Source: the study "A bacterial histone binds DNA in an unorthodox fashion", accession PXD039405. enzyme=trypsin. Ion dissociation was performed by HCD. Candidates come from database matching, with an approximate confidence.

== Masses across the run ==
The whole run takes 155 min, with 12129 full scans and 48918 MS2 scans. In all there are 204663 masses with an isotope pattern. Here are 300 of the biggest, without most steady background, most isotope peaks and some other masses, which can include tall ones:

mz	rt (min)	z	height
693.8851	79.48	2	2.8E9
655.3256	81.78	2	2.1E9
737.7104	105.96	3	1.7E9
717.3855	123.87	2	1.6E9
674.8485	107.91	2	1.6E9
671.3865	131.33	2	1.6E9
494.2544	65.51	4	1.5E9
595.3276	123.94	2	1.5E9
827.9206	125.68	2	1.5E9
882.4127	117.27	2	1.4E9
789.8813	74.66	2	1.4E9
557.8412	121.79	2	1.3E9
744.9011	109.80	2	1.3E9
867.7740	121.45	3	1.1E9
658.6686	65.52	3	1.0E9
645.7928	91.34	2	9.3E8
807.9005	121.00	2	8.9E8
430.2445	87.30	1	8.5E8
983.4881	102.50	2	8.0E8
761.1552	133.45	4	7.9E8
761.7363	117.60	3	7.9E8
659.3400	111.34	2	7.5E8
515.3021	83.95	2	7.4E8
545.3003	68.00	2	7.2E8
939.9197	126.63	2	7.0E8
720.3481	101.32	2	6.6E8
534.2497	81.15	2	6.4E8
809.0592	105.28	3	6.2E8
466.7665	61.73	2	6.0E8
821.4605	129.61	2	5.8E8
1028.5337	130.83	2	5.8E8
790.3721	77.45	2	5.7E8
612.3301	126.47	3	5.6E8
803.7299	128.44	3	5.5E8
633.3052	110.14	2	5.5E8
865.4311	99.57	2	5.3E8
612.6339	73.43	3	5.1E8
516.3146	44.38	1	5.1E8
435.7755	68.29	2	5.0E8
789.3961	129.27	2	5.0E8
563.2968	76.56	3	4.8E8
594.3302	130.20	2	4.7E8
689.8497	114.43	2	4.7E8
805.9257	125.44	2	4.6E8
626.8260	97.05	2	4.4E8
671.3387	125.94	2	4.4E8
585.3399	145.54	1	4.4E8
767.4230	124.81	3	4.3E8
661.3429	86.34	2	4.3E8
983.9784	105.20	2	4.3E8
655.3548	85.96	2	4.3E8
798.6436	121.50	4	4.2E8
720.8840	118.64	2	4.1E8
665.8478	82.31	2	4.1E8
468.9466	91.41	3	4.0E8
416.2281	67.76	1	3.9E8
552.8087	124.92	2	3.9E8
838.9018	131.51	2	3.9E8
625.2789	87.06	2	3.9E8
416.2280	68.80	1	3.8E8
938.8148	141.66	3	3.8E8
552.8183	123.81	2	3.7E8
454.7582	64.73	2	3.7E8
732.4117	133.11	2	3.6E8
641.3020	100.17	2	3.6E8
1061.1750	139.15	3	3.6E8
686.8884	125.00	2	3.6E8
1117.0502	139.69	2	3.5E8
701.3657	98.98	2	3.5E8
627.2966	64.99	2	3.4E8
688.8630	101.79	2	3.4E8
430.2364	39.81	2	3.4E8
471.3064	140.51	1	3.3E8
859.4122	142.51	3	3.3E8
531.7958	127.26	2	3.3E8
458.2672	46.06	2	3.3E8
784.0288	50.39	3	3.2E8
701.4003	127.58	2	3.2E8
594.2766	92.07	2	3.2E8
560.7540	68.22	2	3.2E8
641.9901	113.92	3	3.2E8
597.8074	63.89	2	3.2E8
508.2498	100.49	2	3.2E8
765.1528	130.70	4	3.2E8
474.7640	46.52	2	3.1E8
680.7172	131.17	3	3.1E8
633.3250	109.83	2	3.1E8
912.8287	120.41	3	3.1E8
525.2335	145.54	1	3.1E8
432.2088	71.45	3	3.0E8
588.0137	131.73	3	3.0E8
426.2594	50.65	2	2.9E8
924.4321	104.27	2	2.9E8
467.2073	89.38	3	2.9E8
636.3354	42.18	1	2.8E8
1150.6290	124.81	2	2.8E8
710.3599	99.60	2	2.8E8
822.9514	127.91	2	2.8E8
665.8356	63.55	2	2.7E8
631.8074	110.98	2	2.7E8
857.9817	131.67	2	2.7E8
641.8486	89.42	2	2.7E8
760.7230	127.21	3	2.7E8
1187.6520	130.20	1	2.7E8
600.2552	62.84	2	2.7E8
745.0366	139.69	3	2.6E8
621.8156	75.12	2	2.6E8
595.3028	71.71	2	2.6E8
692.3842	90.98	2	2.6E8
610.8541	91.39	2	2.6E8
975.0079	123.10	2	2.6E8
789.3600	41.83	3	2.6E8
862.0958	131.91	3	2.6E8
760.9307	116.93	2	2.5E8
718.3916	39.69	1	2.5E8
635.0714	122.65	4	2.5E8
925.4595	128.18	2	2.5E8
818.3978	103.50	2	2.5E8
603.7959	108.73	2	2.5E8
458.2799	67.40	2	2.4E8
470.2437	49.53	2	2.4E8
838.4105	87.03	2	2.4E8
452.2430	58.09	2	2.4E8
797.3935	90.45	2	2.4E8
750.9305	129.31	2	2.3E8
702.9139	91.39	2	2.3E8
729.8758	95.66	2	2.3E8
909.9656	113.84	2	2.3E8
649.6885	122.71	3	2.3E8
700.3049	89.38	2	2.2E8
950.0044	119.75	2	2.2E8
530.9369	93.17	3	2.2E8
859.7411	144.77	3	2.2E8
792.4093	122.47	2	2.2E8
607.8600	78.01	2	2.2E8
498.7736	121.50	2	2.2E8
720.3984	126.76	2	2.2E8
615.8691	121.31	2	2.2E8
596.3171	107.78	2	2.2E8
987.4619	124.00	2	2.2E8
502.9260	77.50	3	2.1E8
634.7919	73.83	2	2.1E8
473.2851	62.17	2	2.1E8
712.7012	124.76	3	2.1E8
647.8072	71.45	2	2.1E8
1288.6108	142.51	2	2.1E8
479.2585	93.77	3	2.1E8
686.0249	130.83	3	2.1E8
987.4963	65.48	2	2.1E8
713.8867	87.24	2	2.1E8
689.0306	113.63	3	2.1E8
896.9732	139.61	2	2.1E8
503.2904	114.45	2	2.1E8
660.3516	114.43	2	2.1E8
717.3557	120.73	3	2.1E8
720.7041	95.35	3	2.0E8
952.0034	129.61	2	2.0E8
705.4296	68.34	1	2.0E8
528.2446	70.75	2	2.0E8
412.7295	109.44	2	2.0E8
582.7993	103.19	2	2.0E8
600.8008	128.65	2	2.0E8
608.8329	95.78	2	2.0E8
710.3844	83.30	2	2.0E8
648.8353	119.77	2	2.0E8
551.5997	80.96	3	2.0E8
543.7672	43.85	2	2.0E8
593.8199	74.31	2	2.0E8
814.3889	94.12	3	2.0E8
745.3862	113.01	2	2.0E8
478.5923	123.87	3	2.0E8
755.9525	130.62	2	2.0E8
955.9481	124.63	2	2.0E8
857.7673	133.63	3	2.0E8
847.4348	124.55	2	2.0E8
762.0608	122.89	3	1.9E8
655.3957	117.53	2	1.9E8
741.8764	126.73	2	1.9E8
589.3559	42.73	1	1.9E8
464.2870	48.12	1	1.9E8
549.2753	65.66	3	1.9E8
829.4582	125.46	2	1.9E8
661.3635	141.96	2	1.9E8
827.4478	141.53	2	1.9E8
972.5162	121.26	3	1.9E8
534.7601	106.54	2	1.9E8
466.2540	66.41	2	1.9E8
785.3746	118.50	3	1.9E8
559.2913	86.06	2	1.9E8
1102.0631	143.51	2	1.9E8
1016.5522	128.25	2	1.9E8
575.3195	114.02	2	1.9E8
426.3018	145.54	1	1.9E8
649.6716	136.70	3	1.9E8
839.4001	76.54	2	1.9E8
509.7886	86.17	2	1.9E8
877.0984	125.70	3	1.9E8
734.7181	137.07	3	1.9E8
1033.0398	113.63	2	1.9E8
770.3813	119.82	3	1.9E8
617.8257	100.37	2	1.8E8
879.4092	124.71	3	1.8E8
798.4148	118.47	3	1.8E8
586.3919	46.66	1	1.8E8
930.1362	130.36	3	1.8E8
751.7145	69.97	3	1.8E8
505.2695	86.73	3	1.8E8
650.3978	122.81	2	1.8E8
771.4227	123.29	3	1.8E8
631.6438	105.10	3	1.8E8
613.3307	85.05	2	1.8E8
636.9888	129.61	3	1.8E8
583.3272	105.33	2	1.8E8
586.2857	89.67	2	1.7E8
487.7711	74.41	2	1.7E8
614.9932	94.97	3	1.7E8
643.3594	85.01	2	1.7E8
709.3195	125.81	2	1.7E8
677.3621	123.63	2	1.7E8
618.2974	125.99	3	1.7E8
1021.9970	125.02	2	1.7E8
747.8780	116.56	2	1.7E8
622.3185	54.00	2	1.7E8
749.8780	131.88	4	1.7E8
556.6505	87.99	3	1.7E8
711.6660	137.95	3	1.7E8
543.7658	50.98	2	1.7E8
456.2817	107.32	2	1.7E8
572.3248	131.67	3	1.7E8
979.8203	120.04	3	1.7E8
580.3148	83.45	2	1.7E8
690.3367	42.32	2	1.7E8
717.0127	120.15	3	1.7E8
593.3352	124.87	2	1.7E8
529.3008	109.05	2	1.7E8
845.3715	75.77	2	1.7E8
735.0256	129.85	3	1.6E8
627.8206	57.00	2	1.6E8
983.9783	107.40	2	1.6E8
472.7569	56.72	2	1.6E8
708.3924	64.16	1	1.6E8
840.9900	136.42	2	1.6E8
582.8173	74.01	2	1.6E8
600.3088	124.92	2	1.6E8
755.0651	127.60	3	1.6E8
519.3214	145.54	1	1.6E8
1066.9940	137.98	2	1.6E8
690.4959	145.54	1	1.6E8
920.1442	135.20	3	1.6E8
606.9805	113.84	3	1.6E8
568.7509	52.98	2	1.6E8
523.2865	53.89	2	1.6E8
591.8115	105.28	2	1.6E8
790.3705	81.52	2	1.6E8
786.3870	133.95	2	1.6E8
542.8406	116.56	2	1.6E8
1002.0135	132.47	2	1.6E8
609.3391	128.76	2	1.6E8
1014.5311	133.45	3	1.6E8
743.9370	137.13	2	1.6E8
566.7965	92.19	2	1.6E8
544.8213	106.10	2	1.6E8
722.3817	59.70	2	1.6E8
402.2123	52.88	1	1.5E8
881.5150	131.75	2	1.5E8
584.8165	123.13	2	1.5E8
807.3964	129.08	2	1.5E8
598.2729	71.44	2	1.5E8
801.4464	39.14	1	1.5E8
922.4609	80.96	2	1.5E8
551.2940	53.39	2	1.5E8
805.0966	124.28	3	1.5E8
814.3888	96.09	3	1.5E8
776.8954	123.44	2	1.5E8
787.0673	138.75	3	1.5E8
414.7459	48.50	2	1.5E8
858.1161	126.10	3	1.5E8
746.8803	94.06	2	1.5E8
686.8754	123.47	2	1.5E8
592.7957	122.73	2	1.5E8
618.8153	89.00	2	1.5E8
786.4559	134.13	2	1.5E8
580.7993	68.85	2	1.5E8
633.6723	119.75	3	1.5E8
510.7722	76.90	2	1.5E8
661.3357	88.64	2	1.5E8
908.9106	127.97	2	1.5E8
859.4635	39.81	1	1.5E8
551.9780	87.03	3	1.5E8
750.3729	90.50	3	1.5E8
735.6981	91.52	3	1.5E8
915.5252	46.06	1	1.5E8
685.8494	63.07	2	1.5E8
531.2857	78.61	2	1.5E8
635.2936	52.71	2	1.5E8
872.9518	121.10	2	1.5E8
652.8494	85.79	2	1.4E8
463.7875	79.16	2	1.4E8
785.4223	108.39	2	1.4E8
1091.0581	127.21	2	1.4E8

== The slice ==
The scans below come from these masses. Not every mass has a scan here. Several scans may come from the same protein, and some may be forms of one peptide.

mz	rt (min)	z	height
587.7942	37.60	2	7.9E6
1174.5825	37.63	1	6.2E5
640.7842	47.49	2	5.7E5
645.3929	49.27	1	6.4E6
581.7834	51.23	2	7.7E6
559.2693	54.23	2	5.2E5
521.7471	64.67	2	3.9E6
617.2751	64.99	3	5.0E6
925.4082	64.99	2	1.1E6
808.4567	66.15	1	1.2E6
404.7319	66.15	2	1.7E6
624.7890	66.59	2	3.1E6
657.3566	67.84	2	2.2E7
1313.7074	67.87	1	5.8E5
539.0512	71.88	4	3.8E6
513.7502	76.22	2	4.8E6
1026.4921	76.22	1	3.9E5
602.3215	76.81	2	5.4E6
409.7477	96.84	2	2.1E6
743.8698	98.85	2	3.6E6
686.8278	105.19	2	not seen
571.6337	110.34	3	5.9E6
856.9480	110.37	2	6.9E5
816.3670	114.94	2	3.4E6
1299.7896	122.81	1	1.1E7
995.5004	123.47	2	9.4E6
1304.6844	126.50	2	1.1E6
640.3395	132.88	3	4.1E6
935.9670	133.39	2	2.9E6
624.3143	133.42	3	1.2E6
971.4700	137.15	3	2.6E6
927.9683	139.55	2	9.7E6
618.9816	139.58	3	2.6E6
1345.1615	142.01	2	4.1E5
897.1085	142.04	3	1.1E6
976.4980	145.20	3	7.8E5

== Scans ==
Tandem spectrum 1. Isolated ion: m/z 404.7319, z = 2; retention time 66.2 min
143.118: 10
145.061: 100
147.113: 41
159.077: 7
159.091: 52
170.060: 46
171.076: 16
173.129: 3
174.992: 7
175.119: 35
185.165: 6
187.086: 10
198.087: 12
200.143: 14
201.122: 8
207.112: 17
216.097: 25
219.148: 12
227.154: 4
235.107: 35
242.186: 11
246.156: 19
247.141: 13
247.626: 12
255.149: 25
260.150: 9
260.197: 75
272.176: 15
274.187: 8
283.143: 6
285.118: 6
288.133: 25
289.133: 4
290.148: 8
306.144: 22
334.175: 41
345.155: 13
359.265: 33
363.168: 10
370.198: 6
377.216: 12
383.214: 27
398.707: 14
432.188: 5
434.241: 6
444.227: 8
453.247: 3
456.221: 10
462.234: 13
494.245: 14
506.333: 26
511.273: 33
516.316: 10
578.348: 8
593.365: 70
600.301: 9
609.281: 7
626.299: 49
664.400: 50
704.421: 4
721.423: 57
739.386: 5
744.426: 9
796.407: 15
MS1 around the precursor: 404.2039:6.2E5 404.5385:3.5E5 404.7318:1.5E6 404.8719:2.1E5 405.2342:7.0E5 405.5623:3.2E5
Sequences that fit:
1) SGASFVLK, probability 0.99
Protein: Tyrosine--tRNA ligase (tyrS, Q6MNQ2)
Annotation: 147.11 y1, 260.20 y2, 359.27 y3, 506.33 y4, 593.37 y5, 664.40 y6, 721.42 y7, 145.06 b2, 216.10 b3, 242.19 y2-H2O, 198.09 b3-H2O, 285.12 b4-H2O, 432.19 b5-H2O, 288.13 ASF-H2O internal, 306.14 ASF internal, 334.18 SFV internal, 363.17 GASF internal

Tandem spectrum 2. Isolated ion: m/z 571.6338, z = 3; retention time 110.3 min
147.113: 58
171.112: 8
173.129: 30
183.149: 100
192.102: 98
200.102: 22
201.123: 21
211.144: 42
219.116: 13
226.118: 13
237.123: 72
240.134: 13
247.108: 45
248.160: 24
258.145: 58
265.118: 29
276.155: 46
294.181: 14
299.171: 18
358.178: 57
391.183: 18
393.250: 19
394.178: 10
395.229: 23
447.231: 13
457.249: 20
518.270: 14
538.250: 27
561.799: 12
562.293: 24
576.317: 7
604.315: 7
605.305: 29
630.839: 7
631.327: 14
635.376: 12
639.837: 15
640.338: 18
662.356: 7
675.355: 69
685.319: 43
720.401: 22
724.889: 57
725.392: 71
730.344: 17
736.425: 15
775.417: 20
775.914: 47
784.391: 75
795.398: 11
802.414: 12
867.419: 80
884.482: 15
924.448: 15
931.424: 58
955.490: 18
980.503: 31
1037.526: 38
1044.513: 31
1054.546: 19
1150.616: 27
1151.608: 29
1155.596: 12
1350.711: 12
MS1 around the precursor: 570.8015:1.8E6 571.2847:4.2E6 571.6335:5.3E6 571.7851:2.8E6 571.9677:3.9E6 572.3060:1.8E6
Sequences that fit:
1) YTVAQLLEREDFTK, probability 0.99
Protein: Tyrosine--tRNA ligase (tyrS, Q6MNQ2)
Annotation: 147.11 y1, 248.16 y2, 395.23 y3, 795.40 y6, 924.45 y7, 1037.53 y8, 1150.62 y9, 639.84 y10 2+, 675.36 y11 2+, 724.89 y12 2+, 775.42 y13 2+, 265.12 b2, 630.84 y10-H2O 2+, 631.33 y10-NH3 2+, 247.11 b2-H2O, 237.12 a2, 299.17 VAQ internal, 640.34 y10 2+ isotope, 725.39 y12 2+ isotope

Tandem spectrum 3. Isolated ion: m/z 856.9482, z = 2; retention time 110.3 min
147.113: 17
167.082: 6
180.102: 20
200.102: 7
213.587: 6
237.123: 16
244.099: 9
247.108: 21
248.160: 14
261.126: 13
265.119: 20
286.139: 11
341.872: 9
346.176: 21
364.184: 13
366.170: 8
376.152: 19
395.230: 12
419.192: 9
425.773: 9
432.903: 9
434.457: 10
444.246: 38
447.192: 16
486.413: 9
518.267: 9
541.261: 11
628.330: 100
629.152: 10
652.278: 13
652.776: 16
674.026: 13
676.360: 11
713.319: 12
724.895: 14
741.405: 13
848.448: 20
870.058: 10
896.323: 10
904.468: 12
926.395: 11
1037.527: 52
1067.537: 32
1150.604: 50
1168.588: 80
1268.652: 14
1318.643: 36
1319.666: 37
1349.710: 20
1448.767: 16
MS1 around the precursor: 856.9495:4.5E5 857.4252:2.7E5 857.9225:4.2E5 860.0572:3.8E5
Same neutral mass as scan 2, at another charge and at about the same time. Recurring here: that scan's b2, y1, y2, y3, y8, y9 and y12 2+.
Sequences that fit:
1) YTVAQLLEREDFTK, probability 0.99
Protein: Tyrosine--tRNA ligase (tyrS, Q6MNQ2)
Annotation: 147.11 y1, 248.16 y2, 395.23 y3, 1037.53 y8, 1150.60 y9, 1349.71 y11, 1448.77 y12, 724.90 y12 2+, 265.12 b2, 364.18 b3, 676.36 b6, 1318.64 b11, 247.11 b2-H2O, 346.18 b3-H2O, 237.12 a2, 848.45 p-NH3 2+
Further peaks fit a co-eluting peptide: LM[Oxidation]DAVTYYLPSPAEK/2 at m/z 857.43, with 261.13 b2, 376.15 b3, 444.25 y4, 447.19 b4, 628.33 y6, 1067.54 y9, 1168.59 y10

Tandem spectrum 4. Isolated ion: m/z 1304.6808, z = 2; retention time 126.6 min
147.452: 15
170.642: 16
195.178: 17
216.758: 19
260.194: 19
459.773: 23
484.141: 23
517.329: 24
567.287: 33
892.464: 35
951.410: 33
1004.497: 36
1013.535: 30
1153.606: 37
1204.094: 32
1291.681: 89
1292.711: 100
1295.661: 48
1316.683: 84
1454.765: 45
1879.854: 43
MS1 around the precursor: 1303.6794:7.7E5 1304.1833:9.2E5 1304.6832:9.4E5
Sequences that fit:
1) SGTPIGIHEFIYPLTQGYDSVALK as its M+2 isotope, probability 0.50
2) SGTPIGIHEFLYPLTQGYDSVALK as its M+2 isotope, probability 0.10
These differ only by I and L, which have the same mass.
Protein: Tyrosine--tRNA ligase (tyrS, Q6MNQ2), if the peptide is right
Annotation under the best match: 260.19 y2, 517.33 y5, 1291.68 y12, 1454.77 y13, 892.46 b9

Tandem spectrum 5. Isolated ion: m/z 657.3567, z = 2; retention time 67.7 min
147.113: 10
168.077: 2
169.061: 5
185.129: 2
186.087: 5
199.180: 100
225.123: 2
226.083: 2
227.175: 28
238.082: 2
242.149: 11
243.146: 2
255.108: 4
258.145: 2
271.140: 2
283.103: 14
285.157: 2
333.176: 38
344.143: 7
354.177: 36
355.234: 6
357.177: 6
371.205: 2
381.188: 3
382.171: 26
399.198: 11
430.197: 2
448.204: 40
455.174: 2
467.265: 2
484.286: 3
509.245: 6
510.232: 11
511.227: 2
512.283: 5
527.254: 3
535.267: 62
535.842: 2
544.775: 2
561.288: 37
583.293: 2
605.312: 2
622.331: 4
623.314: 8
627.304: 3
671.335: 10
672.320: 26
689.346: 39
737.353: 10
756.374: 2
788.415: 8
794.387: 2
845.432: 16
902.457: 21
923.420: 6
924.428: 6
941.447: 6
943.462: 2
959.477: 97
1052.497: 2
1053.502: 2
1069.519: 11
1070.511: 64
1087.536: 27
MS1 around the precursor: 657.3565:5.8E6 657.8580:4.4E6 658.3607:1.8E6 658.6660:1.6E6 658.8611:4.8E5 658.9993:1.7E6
Sequences that fit:
1) LIQGGGVQIDGEK, probability 0.99
Protein: Tyrosine--tRNA ligase (tyrS, Q6MNQ2)
Annotation: 147.11 y1, 333.18 y3, 448.20 y4, 561.29 y5, 689.35 y6, 788.42 y7, 845.43 y8, 902.46 y9, 959.48 y10, 1087.54 y11, 227.18 b2, 355.23 b3, 258.15 y2-H2O, 430.20 y4-H2O, 671.34 y6-H2O, 672.32 y6-NH3, 1069.52 y11-H2O, 1070.51 y11-NH3, 535.27 y11-H2O 2+, 199.18 a2, 186.09 QG internal, 242.15 IQ internal, 271.14 GGGV internal, 285.16 GVQ internal, 357.18 QID internal

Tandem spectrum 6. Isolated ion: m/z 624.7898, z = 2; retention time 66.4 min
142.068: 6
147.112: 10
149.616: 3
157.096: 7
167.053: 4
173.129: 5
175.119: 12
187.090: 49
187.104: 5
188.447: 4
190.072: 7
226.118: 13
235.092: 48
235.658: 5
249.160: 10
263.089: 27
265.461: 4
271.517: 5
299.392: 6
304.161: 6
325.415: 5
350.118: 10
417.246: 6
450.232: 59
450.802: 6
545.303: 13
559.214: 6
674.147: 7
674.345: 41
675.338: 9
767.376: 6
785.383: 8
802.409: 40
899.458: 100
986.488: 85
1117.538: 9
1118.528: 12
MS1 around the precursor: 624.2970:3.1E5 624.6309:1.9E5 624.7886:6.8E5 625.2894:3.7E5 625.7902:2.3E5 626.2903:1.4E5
Sequences that fit:
1) MMSPQEQLER, probability 0.99
Protein: Tyrosine--tRNA ligase (tyrS, Q6MNQ2)
Annotation: 175.12 y1, 304.16 y2, 417.25 y3, 545.30 y4, 674.35 y5, 802.41 y6, 899.46 y7, 450.23 y7 2+, 986.49 y8, 1117.54 y9, 263.09 b2, 350.12 b3, 785.38 y6-NH3, 235.09 a2, 226.12 PQ internal

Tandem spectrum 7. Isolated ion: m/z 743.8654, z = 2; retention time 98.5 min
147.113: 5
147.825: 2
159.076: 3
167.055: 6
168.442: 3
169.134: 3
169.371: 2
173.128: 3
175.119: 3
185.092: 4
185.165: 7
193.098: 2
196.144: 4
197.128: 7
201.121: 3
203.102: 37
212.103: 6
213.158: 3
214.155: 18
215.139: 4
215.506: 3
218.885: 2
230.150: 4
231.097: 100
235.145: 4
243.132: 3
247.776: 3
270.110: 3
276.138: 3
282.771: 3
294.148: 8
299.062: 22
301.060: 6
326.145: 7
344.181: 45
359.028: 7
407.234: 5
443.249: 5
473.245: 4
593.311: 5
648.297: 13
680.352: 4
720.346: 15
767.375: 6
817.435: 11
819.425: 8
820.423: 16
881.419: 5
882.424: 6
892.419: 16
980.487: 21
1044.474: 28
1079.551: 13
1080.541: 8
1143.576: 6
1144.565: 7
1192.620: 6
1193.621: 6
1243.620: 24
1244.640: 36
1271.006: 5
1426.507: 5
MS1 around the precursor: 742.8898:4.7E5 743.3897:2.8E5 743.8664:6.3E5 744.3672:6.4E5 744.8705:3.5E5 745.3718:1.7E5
Sequences that fit:
1) TEIVYNSSWIM[Oxidation]K, probability 0.99
Protein: Tyrosine--tRNA ligase (tyrS, Q6MNQ2)
Annotation: 147.11 y1, 294.15 y2, 407.23 y3, 593.31 y4, 767.38 y6, 881.42 y7, 1044.47 y8, 231.10 b2, 344.18 b3, 443.25 b4, 230.15 y2-CH4SO, 276.14 y2-H2O, 980.49 y8-CH4SO, 1079.55 y9-CH4SO, 203.10 a2, 185.17 IV-CO internal, 213.16 IV internal, 215.14 EI-CO internal, 243.13 EI internal, 882.42 y7 isotope

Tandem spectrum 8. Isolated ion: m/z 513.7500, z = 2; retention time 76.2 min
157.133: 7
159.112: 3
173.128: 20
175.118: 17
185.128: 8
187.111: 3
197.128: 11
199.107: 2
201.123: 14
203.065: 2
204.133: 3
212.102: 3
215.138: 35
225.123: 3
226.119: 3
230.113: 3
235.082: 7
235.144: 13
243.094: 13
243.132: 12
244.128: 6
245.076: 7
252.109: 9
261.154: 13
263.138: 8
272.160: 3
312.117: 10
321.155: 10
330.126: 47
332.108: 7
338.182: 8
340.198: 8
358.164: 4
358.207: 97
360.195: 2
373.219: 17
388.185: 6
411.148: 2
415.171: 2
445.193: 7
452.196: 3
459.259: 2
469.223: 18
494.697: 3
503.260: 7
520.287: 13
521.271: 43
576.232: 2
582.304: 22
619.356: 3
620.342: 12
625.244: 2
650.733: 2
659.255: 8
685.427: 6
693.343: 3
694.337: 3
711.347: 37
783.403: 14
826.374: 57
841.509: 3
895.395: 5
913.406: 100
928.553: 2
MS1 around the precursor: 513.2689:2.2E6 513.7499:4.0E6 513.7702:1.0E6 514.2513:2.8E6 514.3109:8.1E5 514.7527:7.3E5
Sequences that fit:
1) ISDELMYR, probability 0.99
Protein: Tyrosine--tRNA ligase (tyrS, Q6MNQ2)
Annotation: 175.12 y1, 338.18 y2, 469.22 y3, 582.30 y4, 711.35 y5, 826.37 y6, 913.41 y7, 201.12 b2, 445.19 b4, 321.16 y2-NH3, 452.20 y3-NH3, 693.34 y5-H2O, 895.40 y7-H2O, 173.13 a2, 332.11 SDE internal
Further peaks fit a co-eluting peptide: ELYVYPGGK/2 at m/z 513.27, with 204.13 y2, 243.13 b2, 261.15 y3, 358.21 y4, 521.27 y5, 620.34 y6, 783.40 y7

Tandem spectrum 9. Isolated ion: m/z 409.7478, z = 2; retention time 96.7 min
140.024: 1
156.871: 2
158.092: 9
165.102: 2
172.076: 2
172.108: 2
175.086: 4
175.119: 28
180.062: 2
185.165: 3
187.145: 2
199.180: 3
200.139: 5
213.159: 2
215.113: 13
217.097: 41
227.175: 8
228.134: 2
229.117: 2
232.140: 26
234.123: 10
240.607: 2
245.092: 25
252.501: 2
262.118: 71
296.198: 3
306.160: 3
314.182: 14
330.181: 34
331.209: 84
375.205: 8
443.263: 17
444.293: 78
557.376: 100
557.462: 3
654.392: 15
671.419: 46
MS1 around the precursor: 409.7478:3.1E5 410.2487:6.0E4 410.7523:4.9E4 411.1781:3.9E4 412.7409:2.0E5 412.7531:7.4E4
Sequences that fit:
1) FNLLVGR, probability 0.99
Protein: Tyrosine--tRNA ligase (tyrS, Q6MNQ2)
Annotation: 175.12 y1, 232.14 y2, 331.21 y3, 444.29 y4, 557.38 y5, 671.42 y6, 262.12 b2, 375.21 b3, 158.09 y1-NH3, 215.11 y2-NH3, 314.18 y3-NH3, 654.39 y6-NH3, 245.09 b2-NH3, 234.12 a2, 185.17 LV-CO internal, 199.18 LL-CO internal, 200.14 NL-CO internal, 213.16 LV internal, 227.18 LL internal, 228.13 NL internal

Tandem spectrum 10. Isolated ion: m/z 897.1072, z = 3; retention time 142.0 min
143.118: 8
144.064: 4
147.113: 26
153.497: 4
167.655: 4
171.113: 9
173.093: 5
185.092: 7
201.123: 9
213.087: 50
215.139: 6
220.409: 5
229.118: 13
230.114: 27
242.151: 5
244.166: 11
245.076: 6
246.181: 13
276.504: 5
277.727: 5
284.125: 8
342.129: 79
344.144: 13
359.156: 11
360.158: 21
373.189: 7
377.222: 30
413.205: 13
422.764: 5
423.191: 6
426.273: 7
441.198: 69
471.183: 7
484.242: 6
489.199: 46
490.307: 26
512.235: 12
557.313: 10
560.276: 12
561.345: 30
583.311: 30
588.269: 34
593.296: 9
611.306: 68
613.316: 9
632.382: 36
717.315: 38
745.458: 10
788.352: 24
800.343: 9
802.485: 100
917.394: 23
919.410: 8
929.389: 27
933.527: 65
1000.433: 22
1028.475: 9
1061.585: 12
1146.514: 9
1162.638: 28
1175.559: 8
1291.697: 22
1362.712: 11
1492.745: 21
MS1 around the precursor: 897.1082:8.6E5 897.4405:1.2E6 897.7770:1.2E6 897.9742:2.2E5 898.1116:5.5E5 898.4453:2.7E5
Sequences that fit:
1) GLPDEVPDFEVEAETQMGLAALMVK, probability 0.99
Protein: Tyrosine--tRNA ligase (tyrS, Q6MNQ2)
Annotation: 147.11 y1, 246.18 y2, 377.22 y3, 490.31 y4, 561.35 y5, 632.38 y6, 745.46 y7, 802.49 y8, 933.53 y9, 1061.59 y10, 1162.64 y11, 1362.71 y13, 171.11 b2, 512.24 b5, 611.31 b6, 593.30 b6-H2O, 143.12 a2, 484.24 a5, 583.31 a6, 185.09 PD-CO internal, 201.12 EV-CO internal, 213.09 PD internal, 229.12 EV internal, 230.11 TQ internal, 242.15 GLA internal, 245.08 DE internal, 342.13 PDE internal, 344.14 DEV internal, 359.16 ETQ internal, 360.16 PDF internal, 373.19 MGLA internal, 441.20 PDEV internal, 489.20 PDFE internal, 588.27 PDFEV internal

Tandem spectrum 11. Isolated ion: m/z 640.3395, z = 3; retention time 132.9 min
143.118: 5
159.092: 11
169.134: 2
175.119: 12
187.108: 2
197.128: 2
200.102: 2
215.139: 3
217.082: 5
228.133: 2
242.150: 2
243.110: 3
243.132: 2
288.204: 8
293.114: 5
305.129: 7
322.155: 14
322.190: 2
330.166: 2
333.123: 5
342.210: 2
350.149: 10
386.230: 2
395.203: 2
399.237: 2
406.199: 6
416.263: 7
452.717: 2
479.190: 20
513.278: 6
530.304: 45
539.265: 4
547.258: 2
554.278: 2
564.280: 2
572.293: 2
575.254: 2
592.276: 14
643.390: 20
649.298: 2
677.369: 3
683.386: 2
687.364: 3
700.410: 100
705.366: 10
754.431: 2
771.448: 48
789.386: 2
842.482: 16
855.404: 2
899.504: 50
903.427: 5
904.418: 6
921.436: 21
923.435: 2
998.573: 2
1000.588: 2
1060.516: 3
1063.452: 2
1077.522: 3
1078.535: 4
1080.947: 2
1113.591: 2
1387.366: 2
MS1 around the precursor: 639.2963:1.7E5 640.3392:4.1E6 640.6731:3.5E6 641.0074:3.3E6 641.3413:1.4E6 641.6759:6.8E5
Sequences that fit:
1) WYELLTDVGAAGLNQLR, probability 0.99
Protein: Tyrosine--tRNA ligase (tyrS, Q6MNQ2)
Annotation: 175.12 y1, 288.20 y2, 416.26 y3, 530.30 y4, 643.39 y5, 700.41 y6, 771.45 y7, 386.23 y7 2+, 842.48 y8, 899.50 y9, 998.57 y10, 1113.59 y11, 350.15 b2, 479.19 b3, 592.28 b4, 705.37 b5, 921.44 b7, 1077.52 b9, 399.24 y3-NH3, 513.28 y4-NH3, 683.39 y6-NH3, 754.43 y7-NH3, 903.43 b7-H2O, 322.16 a2, 564.28 a4, 677.37 a5, 197.13 LT-H2O internal, 200.10 GAA internal, 215.14 LT internal, 217.08 TD internal, 228.13 LN internal, 242.15 QL internal, 243.11 NQ internal, 243.13 EL internal, 293.11 YE internal, 330.17 LTD internal, 406.20 YEL internal, 159.09 Imm-W

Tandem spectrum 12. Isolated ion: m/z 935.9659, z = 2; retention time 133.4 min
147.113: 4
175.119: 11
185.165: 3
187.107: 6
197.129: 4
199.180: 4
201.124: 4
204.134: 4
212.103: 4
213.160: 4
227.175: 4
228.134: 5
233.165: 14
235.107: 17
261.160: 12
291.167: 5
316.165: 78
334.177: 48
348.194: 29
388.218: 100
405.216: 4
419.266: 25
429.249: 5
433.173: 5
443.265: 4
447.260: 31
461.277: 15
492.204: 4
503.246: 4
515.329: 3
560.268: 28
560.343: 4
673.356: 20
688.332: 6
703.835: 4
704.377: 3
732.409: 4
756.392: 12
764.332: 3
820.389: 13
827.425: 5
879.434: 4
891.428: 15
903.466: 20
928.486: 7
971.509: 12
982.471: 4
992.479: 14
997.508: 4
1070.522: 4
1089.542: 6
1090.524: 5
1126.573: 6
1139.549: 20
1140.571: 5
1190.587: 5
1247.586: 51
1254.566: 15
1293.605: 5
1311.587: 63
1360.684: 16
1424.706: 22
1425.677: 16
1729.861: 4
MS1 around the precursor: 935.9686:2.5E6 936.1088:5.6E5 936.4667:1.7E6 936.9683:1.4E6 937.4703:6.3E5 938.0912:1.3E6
Sequences that fit:
1) VSFLIGDFTAM[Oxidation]IGDPSGK, probability 0.99
Protein: Tyrosine--tRNA ligase (tyrS, Q6MNQ2)
Annotation: 147.11 y1, 204.13 y2, 291.17 y3, 388.22 y4, 503.25 y5, 560.27 y6, 673.36 y7, 820.39 y8, 891.43 y9, 992.48 y10, 1139.55 y11, 1254.57 y12, 1311.59 y13, 187.11 b2, 334.18 b3, 447.26 b4, 560.34 b5, 756.39 y8-CH4SO, 827.43 y9-CH4SO, 1247.59 y13-CH4SO, 703.84 y14-H2O 2+, 316.17 b3-H2O, 429.25 b4-H2O, 419.27 a4, 199.18 LI-CO internal, 227.18 LI internal, 233.17 FL-CO internal, 235.11 SF internal, 261.16 FL internal, 348.19 SFL internal, 433.17 M[Oxidation]IGD internal, 461.28 SFLI internal

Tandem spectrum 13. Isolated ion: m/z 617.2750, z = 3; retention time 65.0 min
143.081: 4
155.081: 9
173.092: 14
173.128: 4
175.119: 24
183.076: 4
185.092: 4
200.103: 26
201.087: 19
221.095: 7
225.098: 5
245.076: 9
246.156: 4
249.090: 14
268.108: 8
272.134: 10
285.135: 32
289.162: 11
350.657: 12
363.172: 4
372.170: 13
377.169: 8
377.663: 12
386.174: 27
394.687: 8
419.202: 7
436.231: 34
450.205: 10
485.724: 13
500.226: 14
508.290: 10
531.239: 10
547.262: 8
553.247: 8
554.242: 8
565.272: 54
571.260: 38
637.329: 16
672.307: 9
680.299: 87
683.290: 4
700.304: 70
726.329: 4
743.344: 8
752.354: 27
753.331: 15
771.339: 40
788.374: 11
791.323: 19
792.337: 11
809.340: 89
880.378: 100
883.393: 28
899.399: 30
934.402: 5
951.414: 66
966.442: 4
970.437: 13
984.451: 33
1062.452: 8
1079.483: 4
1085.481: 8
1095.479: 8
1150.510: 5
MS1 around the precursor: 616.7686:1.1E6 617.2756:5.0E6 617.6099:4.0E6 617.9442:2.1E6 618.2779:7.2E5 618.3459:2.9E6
Sequences that fit:
1) FHSQAEAQAAEDEFNR, probability 0.99
Protein: Tyrosine--tRNA ligase (tyrS, Q6MNQ2)
Annotation: 175.12 y1, 289.16 y2, 436.23 y3, 565.27 y4, 680.30 y5, 809.34 y6, 880.38 y7, 951.41 y8, 1079.48 y9, 1150.51 y10, 285.14 b2, 372.17 b3, 500.23 b4, 571.26 b5, 700.30 b6, 350.66 b6 2+, 771.34 b7, 386.17 b7 2+, 899.40 b8, 450.21 b8 2+, 970.44 b9, 485.72 b9 2+, 272.13 y2-NH3, 419.20 y3-NH3, 547.26 y4-H2O, 791.32 y6-H2O, 1062.45 y9-NH3, 531.24 y9-H2O 2+, 553.25 b5-H2O, 554.24 b5-NH3, 753.33 b7-H2O, 377.17 b7-H2O 2+, 377.66 b7-NH3 2+, 672.31 a6, 743.34 a7, 143.08 AA internal, 173.09 AE-CO internal, 183.08 AE-H2O internal, 200.10 QA internal, 201.09 AE internal, 225.10 HS internal, 245.08 ED internal

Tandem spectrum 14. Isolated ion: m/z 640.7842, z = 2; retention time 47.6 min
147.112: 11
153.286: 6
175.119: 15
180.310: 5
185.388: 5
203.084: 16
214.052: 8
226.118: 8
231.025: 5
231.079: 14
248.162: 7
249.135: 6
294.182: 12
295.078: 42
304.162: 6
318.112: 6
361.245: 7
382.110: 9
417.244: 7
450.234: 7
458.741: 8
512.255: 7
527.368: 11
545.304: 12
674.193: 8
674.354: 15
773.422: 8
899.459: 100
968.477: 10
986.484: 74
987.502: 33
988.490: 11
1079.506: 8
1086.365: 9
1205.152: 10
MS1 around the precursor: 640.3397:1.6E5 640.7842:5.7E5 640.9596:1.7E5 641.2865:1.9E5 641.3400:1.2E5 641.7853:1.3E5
Compared with scan 6, this peptide measures about 31.99 Da heavier. The peaks in common include scan 6's y1, y2, y3, y4, y5, y7, y7 2+ and y8. Shifted by that mass: scan 6's b2 to 295.08, b3 to 382.11.
Sequences that fit:
1) M[Oxidation]M[Oxidation]SPQEQLER, probability 0.99
Protein: Tyrosine--tRNA ligase (tyrS, Q6MNQ2)
Annotation: 175.12 y1, 304.16 y2, 417.24 y3, 545.30 y4, 674.35 y5, 899.46 y7, 450.23 y7 2+, 986.48 y8, 295.08 b2, 382.11 b3, 968.48 y8-H2O, 231.08 b2-CH4SO, 318.11 b3-CH4SO, 226.12 PQ internal

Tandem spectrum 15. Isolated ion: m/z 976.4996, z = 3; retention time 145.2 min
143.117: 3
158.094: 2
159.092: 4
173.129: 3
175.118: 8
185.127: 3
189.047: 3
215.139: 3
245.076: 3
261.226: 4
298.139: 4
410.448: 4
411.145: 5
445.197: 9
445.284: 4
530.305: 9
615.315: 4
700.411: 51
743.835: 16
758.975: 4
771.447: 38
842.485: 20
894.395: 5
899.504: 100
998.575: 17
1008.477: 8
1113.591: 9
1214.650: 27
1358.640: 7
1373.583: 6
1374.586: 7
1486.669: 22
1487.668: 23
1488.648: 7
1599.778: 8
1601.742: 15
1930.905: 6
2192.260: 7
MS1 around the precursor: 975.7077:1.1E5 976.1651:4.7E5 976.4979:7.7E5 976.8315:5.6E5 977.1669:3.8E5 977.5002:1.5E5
Sequences that fit:
1) ISDELMYRWYELLTDVGAAGLNQLR as its M+1 isotope, probability 0.99
Protein: Tyrosine--tRNA ligase (tyrS, Q6MNQ2)
Annotation: 175.12 y1, 530.31 y4, 700.41 y6, 771.45 y7, 842.49 y8, 899.50 y9, 998.58 y10, 1113.59 y11, 1214.65 y12, 445.20 b4, 1008.48 b8, 1486.67 b11, 743.84 b11 2+, 158.09 y1-NH3, 298.14 b3-H2O, 173.13 a2, 215.14 LT internal, 245.08 DE internal, 159.09 Imm-W, 1487.67 b11 isotope

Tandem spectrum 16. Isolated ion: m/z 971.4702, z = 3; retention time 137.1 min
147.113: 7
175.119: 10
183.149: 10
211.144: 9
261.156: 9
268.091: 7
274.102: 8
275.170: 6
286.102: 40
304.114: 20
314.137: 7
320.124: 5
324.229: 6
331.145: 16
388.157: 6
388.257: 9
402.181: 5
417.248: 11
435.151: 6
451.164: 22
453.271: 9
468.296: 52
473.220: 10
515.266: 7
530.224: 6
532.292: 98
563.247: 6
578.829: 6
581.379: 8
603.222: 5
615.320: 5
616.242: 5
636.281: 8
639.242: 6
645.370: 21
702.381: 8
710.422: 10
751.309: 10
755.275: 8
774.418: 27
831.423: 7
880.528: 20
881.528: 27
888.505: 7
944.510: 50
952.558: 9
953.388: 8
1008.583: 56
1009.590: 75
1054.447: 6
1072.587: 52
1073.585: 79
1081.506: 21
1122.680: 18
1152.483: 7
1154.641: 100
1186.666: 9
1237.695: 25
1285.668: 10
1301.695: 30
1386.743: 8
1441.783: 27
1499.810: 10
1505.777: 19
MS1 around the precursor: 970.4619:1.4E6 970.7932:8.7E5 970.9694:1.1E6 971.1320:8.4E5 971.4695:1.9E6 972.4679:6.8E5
Sequences that fit:
1) AMQAAYGMEAQC[Carbamidomethyl]VLTMPILEGIDGVNK as its M+2 isotope, probability 0.99
Protein: Tyrosine--tRNA ligase (tyrS, Q6MNQ2)
Annotation: 147.11 y1, 261.16 y2, 417.25 y4, 702.38 y7, 831.42 y8, 944.51 y9, 1154.64 y11, 1285.67 y12, 1386.74 y13, 1499.81 y14, 331.15 b3, 402.18 b4, 473.22 b5, 636.28 b6, 953.39 b9, 1152.48 b11, 324.23 PIL internal, 453.27 PILE internal

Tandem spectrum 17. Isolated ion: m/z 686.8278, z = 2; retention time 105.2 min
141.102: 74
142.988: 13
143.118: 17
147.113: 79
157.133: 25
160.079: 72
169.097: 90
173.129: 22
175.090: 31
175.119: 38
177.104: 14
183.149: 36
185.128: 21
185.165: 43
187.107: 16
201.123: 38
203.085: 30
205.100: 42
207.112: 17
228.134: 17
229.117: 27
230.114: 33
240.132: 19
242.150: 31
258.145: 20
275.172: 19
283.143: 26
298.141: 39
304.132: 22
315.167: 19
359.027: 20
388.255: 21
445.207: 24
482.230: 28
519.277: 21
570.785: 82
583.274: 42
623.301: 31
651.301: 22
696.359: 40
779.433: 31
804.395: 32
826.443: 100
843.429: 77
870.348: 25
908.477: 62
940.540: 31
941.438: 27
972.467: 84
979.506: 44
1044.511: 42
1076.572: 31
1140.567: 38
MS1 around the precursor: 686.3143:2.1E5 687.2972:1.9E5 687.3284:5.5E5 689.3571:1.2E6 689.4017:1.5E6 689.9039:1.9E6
Sequences that fit:
1) MTPAEFITM[Oxidation]TSK, probability 0.99
Protein: Tyrosine--tRNA ligase (tyrS, Q6MNQ2)
Annotation: 147.11 y1, 482.23 y4, 583.27 y5, 696.36 y6, 843.43 y7, 972.47 y8, 1140.57 y10, 570.79 y10 2+, 519.28 y5-CH4SO, 779.43 y7-CH4SO, 908.48 y8-CH4SO, 979.51 y9-CH4SO, 205.10 a2, 298.14 PAE internal, 445.21 PAEF internal

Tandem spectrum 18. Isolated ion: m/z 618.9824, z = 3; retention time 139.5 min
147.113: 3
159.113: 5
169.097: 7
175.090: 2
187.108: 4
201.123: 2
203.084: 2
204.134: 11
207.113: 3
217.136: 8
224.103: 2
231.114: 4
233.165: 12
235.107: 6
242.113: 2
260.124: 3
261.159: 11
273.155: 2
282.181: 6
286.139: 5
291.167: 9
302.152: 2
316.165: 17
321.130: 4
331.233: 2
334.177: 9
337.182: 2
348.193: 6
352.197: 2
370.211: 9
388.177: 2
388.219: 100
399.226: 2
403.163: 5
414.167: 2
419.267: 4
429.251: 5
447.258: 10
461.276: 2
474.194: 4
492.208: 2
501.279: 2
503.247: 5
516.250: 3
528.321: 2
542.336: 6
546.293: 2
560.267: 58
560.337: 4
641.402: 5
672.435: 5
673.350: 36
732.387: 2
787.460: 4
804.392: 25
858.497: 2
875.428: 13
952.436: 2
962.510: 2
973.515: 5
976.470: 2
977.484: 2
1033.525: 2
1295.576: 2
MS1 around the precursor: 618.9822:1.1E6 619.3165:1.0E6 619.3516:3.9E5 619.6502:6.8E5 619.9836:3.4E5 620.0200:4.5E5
Against scan 12, this peptide measures about 15.99 Da lighter. The peaks in common include that scan's b5, y1, y2, y3, y4, y5, y6 and y7. Shifted by that mass: scan 12's y8 to 804.39, y9 to 875.43, y10 to 976.47, y13 to 1295.58.
Sequences that fit:
1) VSFLIGDFTAMIGDPSGK, probability 0.99
Protein: Tyrosine--tRNA ligase (tyrS, Q6MNQ2)
Annotation: 147.11 y1, 204.13 y2, 291.17 y3, 388.22 y4, 503.25 y5, 560.27 y6, 673.35 y7, 337.18 y7 2+, 804.39 y8, 875.43 y9, 976.47 y10, 1295.58 y13, 187.11 b2, 334.18 b3, 447.26 b4, 560.34 b5, 732.39 b7, 273.16 y3-H2O, 370.21 y4-H2O, 169.10 b2-H2O, 316.17 b3-H2O, 429.25 b4-H2O, 542.34 b5-H2O, 962.51 b9-H2O, 1033.53 b10-H2O, 159.11 a2, 419.27 a4, 175.09 AM-CO internal, 203.08 AM internal, 207.11 SF-CO internal, 224.10 PSG-H2O internal, 233.17 FL-CO internal, 235.11 SF internal, 242.11 PSG internal, 261.16 FL internal, 286.14 IGD internal, 302.15 MIG internal, 348.19 SFL internal, 399.23 LIGD internal, 461.28 SFLI internal

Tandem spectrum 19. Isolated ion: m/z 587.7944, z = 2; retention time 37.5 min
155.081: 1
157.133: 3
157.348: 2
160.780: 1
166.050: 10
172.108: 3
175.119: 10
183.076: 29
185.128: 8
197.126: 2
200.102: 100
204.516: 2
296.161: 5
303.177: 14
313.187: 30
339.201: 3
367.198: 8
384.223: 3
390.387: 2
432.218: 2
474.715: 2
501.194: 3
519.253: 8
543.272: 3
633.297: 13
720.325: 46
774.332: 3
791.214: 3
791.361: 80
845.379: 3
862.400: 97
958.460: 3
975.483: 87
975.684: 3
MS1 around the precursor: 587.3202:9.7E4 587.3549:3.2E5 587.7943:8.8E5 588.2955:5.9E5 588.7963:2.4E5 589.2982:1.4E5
Sequences that fit:
1) AQLAASNSEAGR, probability 0.99
Protein: Tyrosine--tRNA ligase (tyrS, Q6MNQ2)
Annotation: 175.12 y1, 303.18 y3, 432.22 y4, 519.25 y5, 633.30 y6, 720.33 y7, 791.36 y8, 862.40 y9, 975.48 y10, 200.10 b2, 313.19 b3, 384.22 b4, 774.33 y8-NH3, 845.38 y9-NH3, 958.46 y10-NH3, 543.27 y11-H2O 2+, 183.08 b2-NH3, 296.16 b3-NH3, 367.20 b4-NH3, 172.11 a2, 157.13 LA-CO internal, 185.13 LA internal

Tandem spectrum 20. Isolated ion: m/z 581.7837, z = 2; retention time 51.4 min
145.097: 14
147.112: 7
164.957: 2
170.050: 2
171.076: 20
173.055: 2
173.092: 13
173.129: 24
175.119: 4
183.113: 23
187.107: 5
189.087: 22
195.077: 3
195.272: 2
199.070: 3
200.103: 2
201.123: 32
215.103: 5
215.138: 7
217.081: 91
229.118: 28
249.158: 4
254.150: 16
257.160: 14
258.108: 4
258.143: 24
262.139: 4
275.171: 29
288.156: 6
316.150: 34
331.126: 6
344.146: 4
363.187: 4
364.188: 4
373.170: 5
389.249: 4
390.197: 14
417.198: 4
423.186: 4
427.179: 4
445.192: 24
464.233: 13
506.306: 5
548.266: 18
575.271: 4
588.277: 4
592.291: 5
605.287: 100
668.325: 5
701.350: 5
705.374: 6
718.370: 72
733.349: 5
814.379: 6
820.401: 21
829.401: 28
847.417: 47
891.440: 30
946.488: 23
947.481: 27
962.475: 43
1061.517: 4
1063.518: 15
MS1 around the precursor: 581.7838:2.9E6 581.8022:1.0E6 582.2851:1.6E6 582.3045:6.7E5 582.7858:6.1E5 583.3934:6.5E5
Sequences that fit:
1) TDVELGGTDQK, probability 0.99
Protein: Tyrosine--tRNA ligase (tyrS, Q6MNQ2)
Annotation: 147.11 y1, 275.17 y2, 390.20 y3, 548.27 y5, 605.29 y6, 718.37 y7, 847.42 y8, 946.49 y9, 1061.52 y10, 217.08 b2, 316.15 b3, 445.19 b4, 257.16 y2-H2O, 258.14 y2-NH3, 373.17 y3-NH3, 701.35 y7-NH3, 829.40 y8-H2O, 199.07 b2-H2O, 427.18 b4-H2O, 189.09 a2, 288.16 a3, 417.20 a4, 187.11 DV-CO internal, 215.10 DV internal, 229.12 VE internal, 331.13 GGTD internal, 344.15 DVE internal
Further peaks fit a co-eluting peptide: VTAADIQTTDK/2 at m/z 581.80, with 201.12 b2, 262.14 y2, 363.19 y3, 464.23 y4, 592.29 y5, 705.37 y6, 820.40 y7, 891.44 y8, 962.48 y9, 1063.52 y10

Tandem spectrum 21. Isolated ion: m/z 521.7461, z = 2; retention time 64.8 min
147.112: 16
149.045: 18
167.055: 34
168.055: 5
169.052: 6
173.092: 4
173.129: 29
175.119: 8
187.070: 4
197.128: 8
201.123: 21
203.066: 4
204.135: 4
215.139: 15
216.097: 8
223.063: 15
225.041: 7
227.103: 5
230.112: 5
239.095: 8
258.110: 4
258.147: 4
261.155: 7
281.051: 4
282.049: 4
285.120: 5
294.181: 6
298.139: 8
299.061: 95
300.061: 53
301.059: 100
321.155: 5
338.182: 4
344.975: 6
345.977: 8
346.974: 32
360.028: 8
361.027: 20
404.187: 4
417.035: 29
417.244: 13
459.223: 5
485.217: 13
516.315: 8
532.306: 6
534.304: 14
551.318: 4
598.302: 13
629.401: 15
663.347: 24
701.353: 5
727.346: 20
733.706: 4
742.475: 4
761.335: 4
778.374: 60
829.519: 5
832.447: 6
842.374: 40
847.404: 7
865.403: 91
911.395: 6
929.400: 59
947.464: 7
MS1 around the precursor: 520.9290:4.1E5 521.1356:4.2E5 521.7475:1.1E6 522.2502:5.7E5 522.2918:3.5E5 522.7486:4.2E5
Relative to scan 8, the neutral mass is about 15.99 Da heavier. The peaks in common include scan 8's b2, y1 and y2. Moved by the same mass: scan 8's y3 to 485.22, y4 to 598.30, y5 to 727.35, y6 to 842.37, y7 to 929.40.
Sequences that fit:
1) ISDELM[Oxidation]YR, probability 0.99
Protein: Tyrosine--tRNA ligase (tyrS, Q6MNQ2)
Annotation: 175.12 y1, 338.18 y2, 485.22 y3, 598.30 y4, 727.35 y5, 842.37 y6, 929.40 y7, 201.12 b2, 321.16 y2-NH3, 534.30 y4-CH4SO, 663.35 y5-CH4SO, 778.37 y6-CH4SO, 865.40 y7-CH4SO, 911.40 y7-H2O, 298.14 b3-H2O, 173.13 a2

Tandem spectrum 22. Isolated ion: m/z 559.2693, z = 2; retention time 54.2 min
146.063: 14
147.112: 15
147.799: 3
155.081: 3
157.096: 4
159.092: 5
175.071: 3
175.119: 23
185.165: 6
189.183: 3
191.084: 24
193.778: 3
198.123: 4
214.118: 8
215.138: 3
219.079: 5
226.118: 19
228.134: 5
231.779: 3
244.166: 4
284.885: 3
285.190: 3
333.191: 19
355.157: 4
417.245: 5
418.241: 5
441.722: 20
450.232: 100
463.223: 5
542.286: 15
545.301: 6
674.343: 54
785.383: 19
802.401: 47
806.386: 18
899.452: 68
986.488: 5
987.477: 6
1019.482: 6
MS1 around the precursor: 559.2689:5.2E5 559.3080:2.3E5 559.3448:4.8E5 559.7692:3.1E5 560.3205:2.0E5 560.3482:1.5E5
Compared with scan 6, the neutral mass is about 131.04 Da lighter. Shared peaks include scan 6's y1, y3, y4, y5, y6, y7, y7 2+ and y8. Shifted by that mass: that scan's b3 to 219.08 (b2 here).
Sequences that fit:
1) MSPQEQLER, probability 0.99
Protein: Tyrosine--tRNA ligase (tyrS, Q6MNQ2)
Annotation: 175.12 y1, 417.25 y3, 545.30 y4, 674.34 y5, 802.40 y6, 899.45 y7, 450.23 y7 2+, 986.49 y8, 219.08 b2, 785.38 y6-NH3, 441.72 y7-NH3 2+, 191.08 a2, 198.12 PQ-CO internal, 226.12 PQ internal, 355.16 PQE internal

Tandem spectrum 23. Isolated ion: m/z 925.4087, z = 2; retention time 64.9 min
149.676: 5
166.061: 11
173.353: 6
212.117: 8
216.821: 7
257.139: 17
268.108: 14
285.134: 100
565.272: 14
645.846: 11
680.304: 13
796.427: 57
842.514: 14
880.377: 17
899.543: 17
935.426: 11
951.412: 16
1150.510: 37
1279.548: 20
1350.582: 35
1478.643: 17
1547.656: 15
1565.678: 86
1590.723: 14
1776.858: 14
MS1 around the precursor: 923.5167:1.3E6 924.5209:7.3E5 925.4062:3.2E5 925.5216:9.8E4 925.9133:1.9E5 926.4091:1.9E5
The same neutral mass as scan 13, at another charge and at about the same time. The peaks in common include that scan's b2, y4, y5, y7, y8 and y10.
Sequences that fit:
1) FHSQAEAQAAEDEFNR, probability 0.99
Protein: Tyrosine--tRNA ligase (tyrS, Q6MNQ2)
Annotation: 565.27 y4, 680.30 y5, 880.38 y7, 951.41 y8, 1150.51 y10, 1279.55 y11, 1350.58 y12, 1478.64 y13, 1565.68 y14, 285.13 b2, 1547.66 y14-H2O, 257.14 a2

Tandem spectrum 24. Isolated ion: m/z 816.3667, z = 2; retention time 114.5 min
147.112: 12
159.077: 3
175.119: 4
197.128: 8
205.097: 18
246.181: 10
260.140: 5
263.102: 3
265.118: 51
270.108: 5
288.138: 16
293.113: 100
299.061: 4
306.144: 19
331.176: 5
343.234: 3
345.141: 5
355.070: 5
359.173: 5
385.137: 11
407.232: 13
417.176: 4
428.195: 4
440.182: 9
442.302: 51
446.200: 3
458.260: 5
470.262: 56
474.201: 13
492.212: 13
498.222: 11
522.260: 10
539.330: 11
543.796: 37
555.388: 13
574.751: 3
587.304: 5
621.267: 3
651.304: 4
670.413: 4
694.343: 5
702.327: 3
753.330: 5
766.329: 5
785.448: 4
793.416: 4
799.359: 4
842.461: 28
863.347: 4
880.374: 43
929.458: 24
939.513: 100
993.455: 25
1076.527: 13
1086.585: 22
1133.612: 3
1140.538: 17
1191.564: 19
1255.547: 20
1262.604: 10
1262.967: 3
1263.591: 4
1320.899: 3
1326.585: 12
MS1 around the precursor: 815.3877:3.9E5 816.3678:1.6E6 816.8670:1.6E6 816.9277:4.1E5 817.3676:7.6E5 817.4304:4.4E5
Sequences that fit:
1) FGTADFINDEDM[Oxidation]LK, probability 0.99
Protein: Tyrosine--tRNA ligase (tyrS, Q6MNQ2)
Annotation: 147.11 y1, 407.23 y3, 522.26 y4, 651.30 y5, 766.33 y6, 880.37 y7, 993.46 y8, 1140.54 y9, 1255.55 y10, 1326.59 y11, 205.10 b2, 306.14 b3, 492.21 b5, 343.23 y3-CH4SO, 458.26 y4-CH4SO, 587.30 y5-CH4SO, 702.33 y6-CH4SO, 863.35 y7-NH3, 929.46 y8-CH4SO, 1076.53 y9-CH4SO, 288.14 b3-H2O, 359.17 b4-H2O, 474.20 b5-H2O, 621.27 b6-H2O, 345.14 GTAD internal

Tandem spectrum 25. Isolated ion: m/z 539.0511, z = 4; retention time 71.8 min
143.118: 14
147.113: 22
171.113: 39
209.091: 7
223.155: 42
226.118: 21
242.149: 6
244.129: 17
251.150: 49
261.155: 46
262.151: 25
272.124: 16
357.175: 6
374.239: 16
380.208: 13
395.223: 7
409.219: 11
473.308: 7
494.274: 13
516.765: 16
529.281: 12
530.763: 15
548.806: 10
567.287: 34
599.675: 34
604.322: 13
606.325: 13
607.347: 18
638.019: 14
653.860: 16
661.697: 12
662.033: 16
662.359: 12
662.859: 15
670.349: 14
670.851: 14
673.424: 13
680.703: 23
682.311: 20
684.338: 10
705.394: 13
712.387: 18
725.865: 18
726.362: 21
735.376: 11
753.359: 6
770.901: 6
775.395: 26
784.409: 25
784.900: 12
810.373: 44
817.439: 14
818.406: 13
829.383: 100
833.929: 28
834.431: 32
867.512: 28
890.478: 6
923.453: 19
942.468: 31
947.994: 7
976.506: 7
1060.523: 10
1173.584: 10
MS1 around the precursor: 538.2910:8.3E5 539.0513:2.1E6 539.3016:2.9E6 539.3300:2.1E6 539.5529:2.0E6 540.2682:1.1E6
Sequences that fit:
1) LGADPTRPDIHLGHTVVINK, probability 0.75
2) LGADPTRPDIHIGHTVVINK, probability 0.10
3) LGADPTRPDIHIGHTVVLNK, probability 0.10
These differ only by I and L, which have the same mass.
Protein: Tyrosine--tRNA ligase (tyrS, Q6MNQ2)
Annotation under the best match: 147.11 y1, 261.16 y2, 374.24 y3, 473.31 y4, 673.42 y6, 599.68 y16 3+, 638.02 y17 3+, 661.70 y18 3+, 680.70 y19 3+, 171.11 b2, 242.15 b3, 357.18 b4, 923.45 b9, 890.48 b17 2+, 244.13 y2-NH3, 143.12 a2, 409.22 LGHT internal, 567.29 PTRPD internal, 662.03 y18 3+ isotope

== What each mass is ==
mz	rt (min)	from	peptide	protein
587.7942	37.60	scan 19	AQLAASNSEAGR	tyrS
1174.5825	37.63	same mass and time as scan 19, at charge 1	AQLAASNSEAGR	tyrS
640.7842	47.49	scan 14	M[Oxidation]M[Oxidation]SPQEQLER	tyrS
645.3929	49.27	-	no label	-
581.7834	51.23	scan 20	TDVELGGTDQK	tyrS
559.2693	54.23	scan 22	MSPQEQLER	tyrS
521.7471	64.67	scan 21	ISDELM[Oxidation]YR	tyrS
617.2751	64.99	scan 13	FHSQAEAQAAEDEFNR	tyrS
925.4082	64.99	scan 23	FHSQAEAQAAEDEFNR	tyrS
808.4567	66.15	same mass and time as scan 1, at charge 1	SGASFVLK	tyrS
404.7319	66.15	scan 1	SGASFVLK	tyrS
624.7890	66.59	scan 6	MMSPQEQLER	tyrS
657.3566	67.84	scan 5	LIQGGGVQIDGEK	tyrS
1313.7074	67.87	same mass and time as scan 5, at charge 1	LIQGGGVQIDGEK	tyrS
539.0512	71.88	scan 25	LGADPTRPDIHLGHTVVINK (I or L uncertain)	tyrS
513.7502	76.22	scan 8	ISDELMYR	tyrS
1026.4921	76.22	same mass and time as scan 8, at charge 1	ISDELMYR	tyrS
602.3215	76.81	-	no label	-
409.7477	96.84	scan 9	FNLLVGR	tyrS
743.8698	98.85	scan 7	TEIVYNSSWIM[Oxidation]K	tyrS
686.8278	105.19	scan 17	MTPAEFITM[Oxidation]TSK	tyrS
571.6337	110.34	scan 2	YTVAQLLEREDFTK	tyrS
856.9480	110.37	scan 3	YTVAQLLEREDFTK	tyrS
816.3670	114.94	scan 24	FGTADFINDEDM[Oxidation]LK	tyrS
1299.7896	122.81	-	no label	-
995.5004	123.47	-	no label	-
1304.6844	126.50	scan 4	SGTPIGIHEFIYPLTQGYDSVALK as its M+2 isotope (only a guess)	tyrS, if the peptide is right
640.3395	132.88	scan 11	WYELLTDVGAAGLNQLR	tyrS
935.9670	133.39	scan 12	VSFLIGDFTAM[Oxidation]IGDPSGK	tyrS
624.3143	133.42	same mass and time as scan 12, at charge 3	VSFLIGDFTAM[Oxidation]IGDPSGK	tyrS
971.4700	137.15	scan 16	AMQAAYGMEAQC[Carbamidomethyl]VLTMPILEGIDGVNK as its M+2 isotope	tyrS
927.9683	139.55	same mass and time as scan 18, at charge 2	VSFLIGDFTAMIGDPSGK	tyrS
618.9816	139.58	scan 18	VSFLIGDFTAMIGDPSGK	tyrS
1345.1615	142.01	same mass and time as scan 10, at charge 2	GLPDEVPDFEVEAETQMGLAALMVK	tyrS
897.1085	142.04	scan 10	GLPDEVPDFEVEAETQMGLAALMVK	tyrS
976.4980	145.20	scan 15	ISDELMYRWYELLTDVGAAGLNQLR as its M+1 isotope	tyrS

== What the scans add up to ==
- Scans 1, 2, 3, 5, 6, 7, 8, 9, 10, 11, 12, 13, 14, 15, 16, 17, 18, 19, 20, 21, 22, 23, 24 and 25: 19 peptides of Tyrosine--tRNA ligase (tyrS, Q6MNQ2). These scans cover residues 1-10, 13-26, 42-61, 72-89, 121-158, 186-230, 255-279, 304-319, 325-374 and 386-393 of its 405 residues. Scan 4 may belong here too.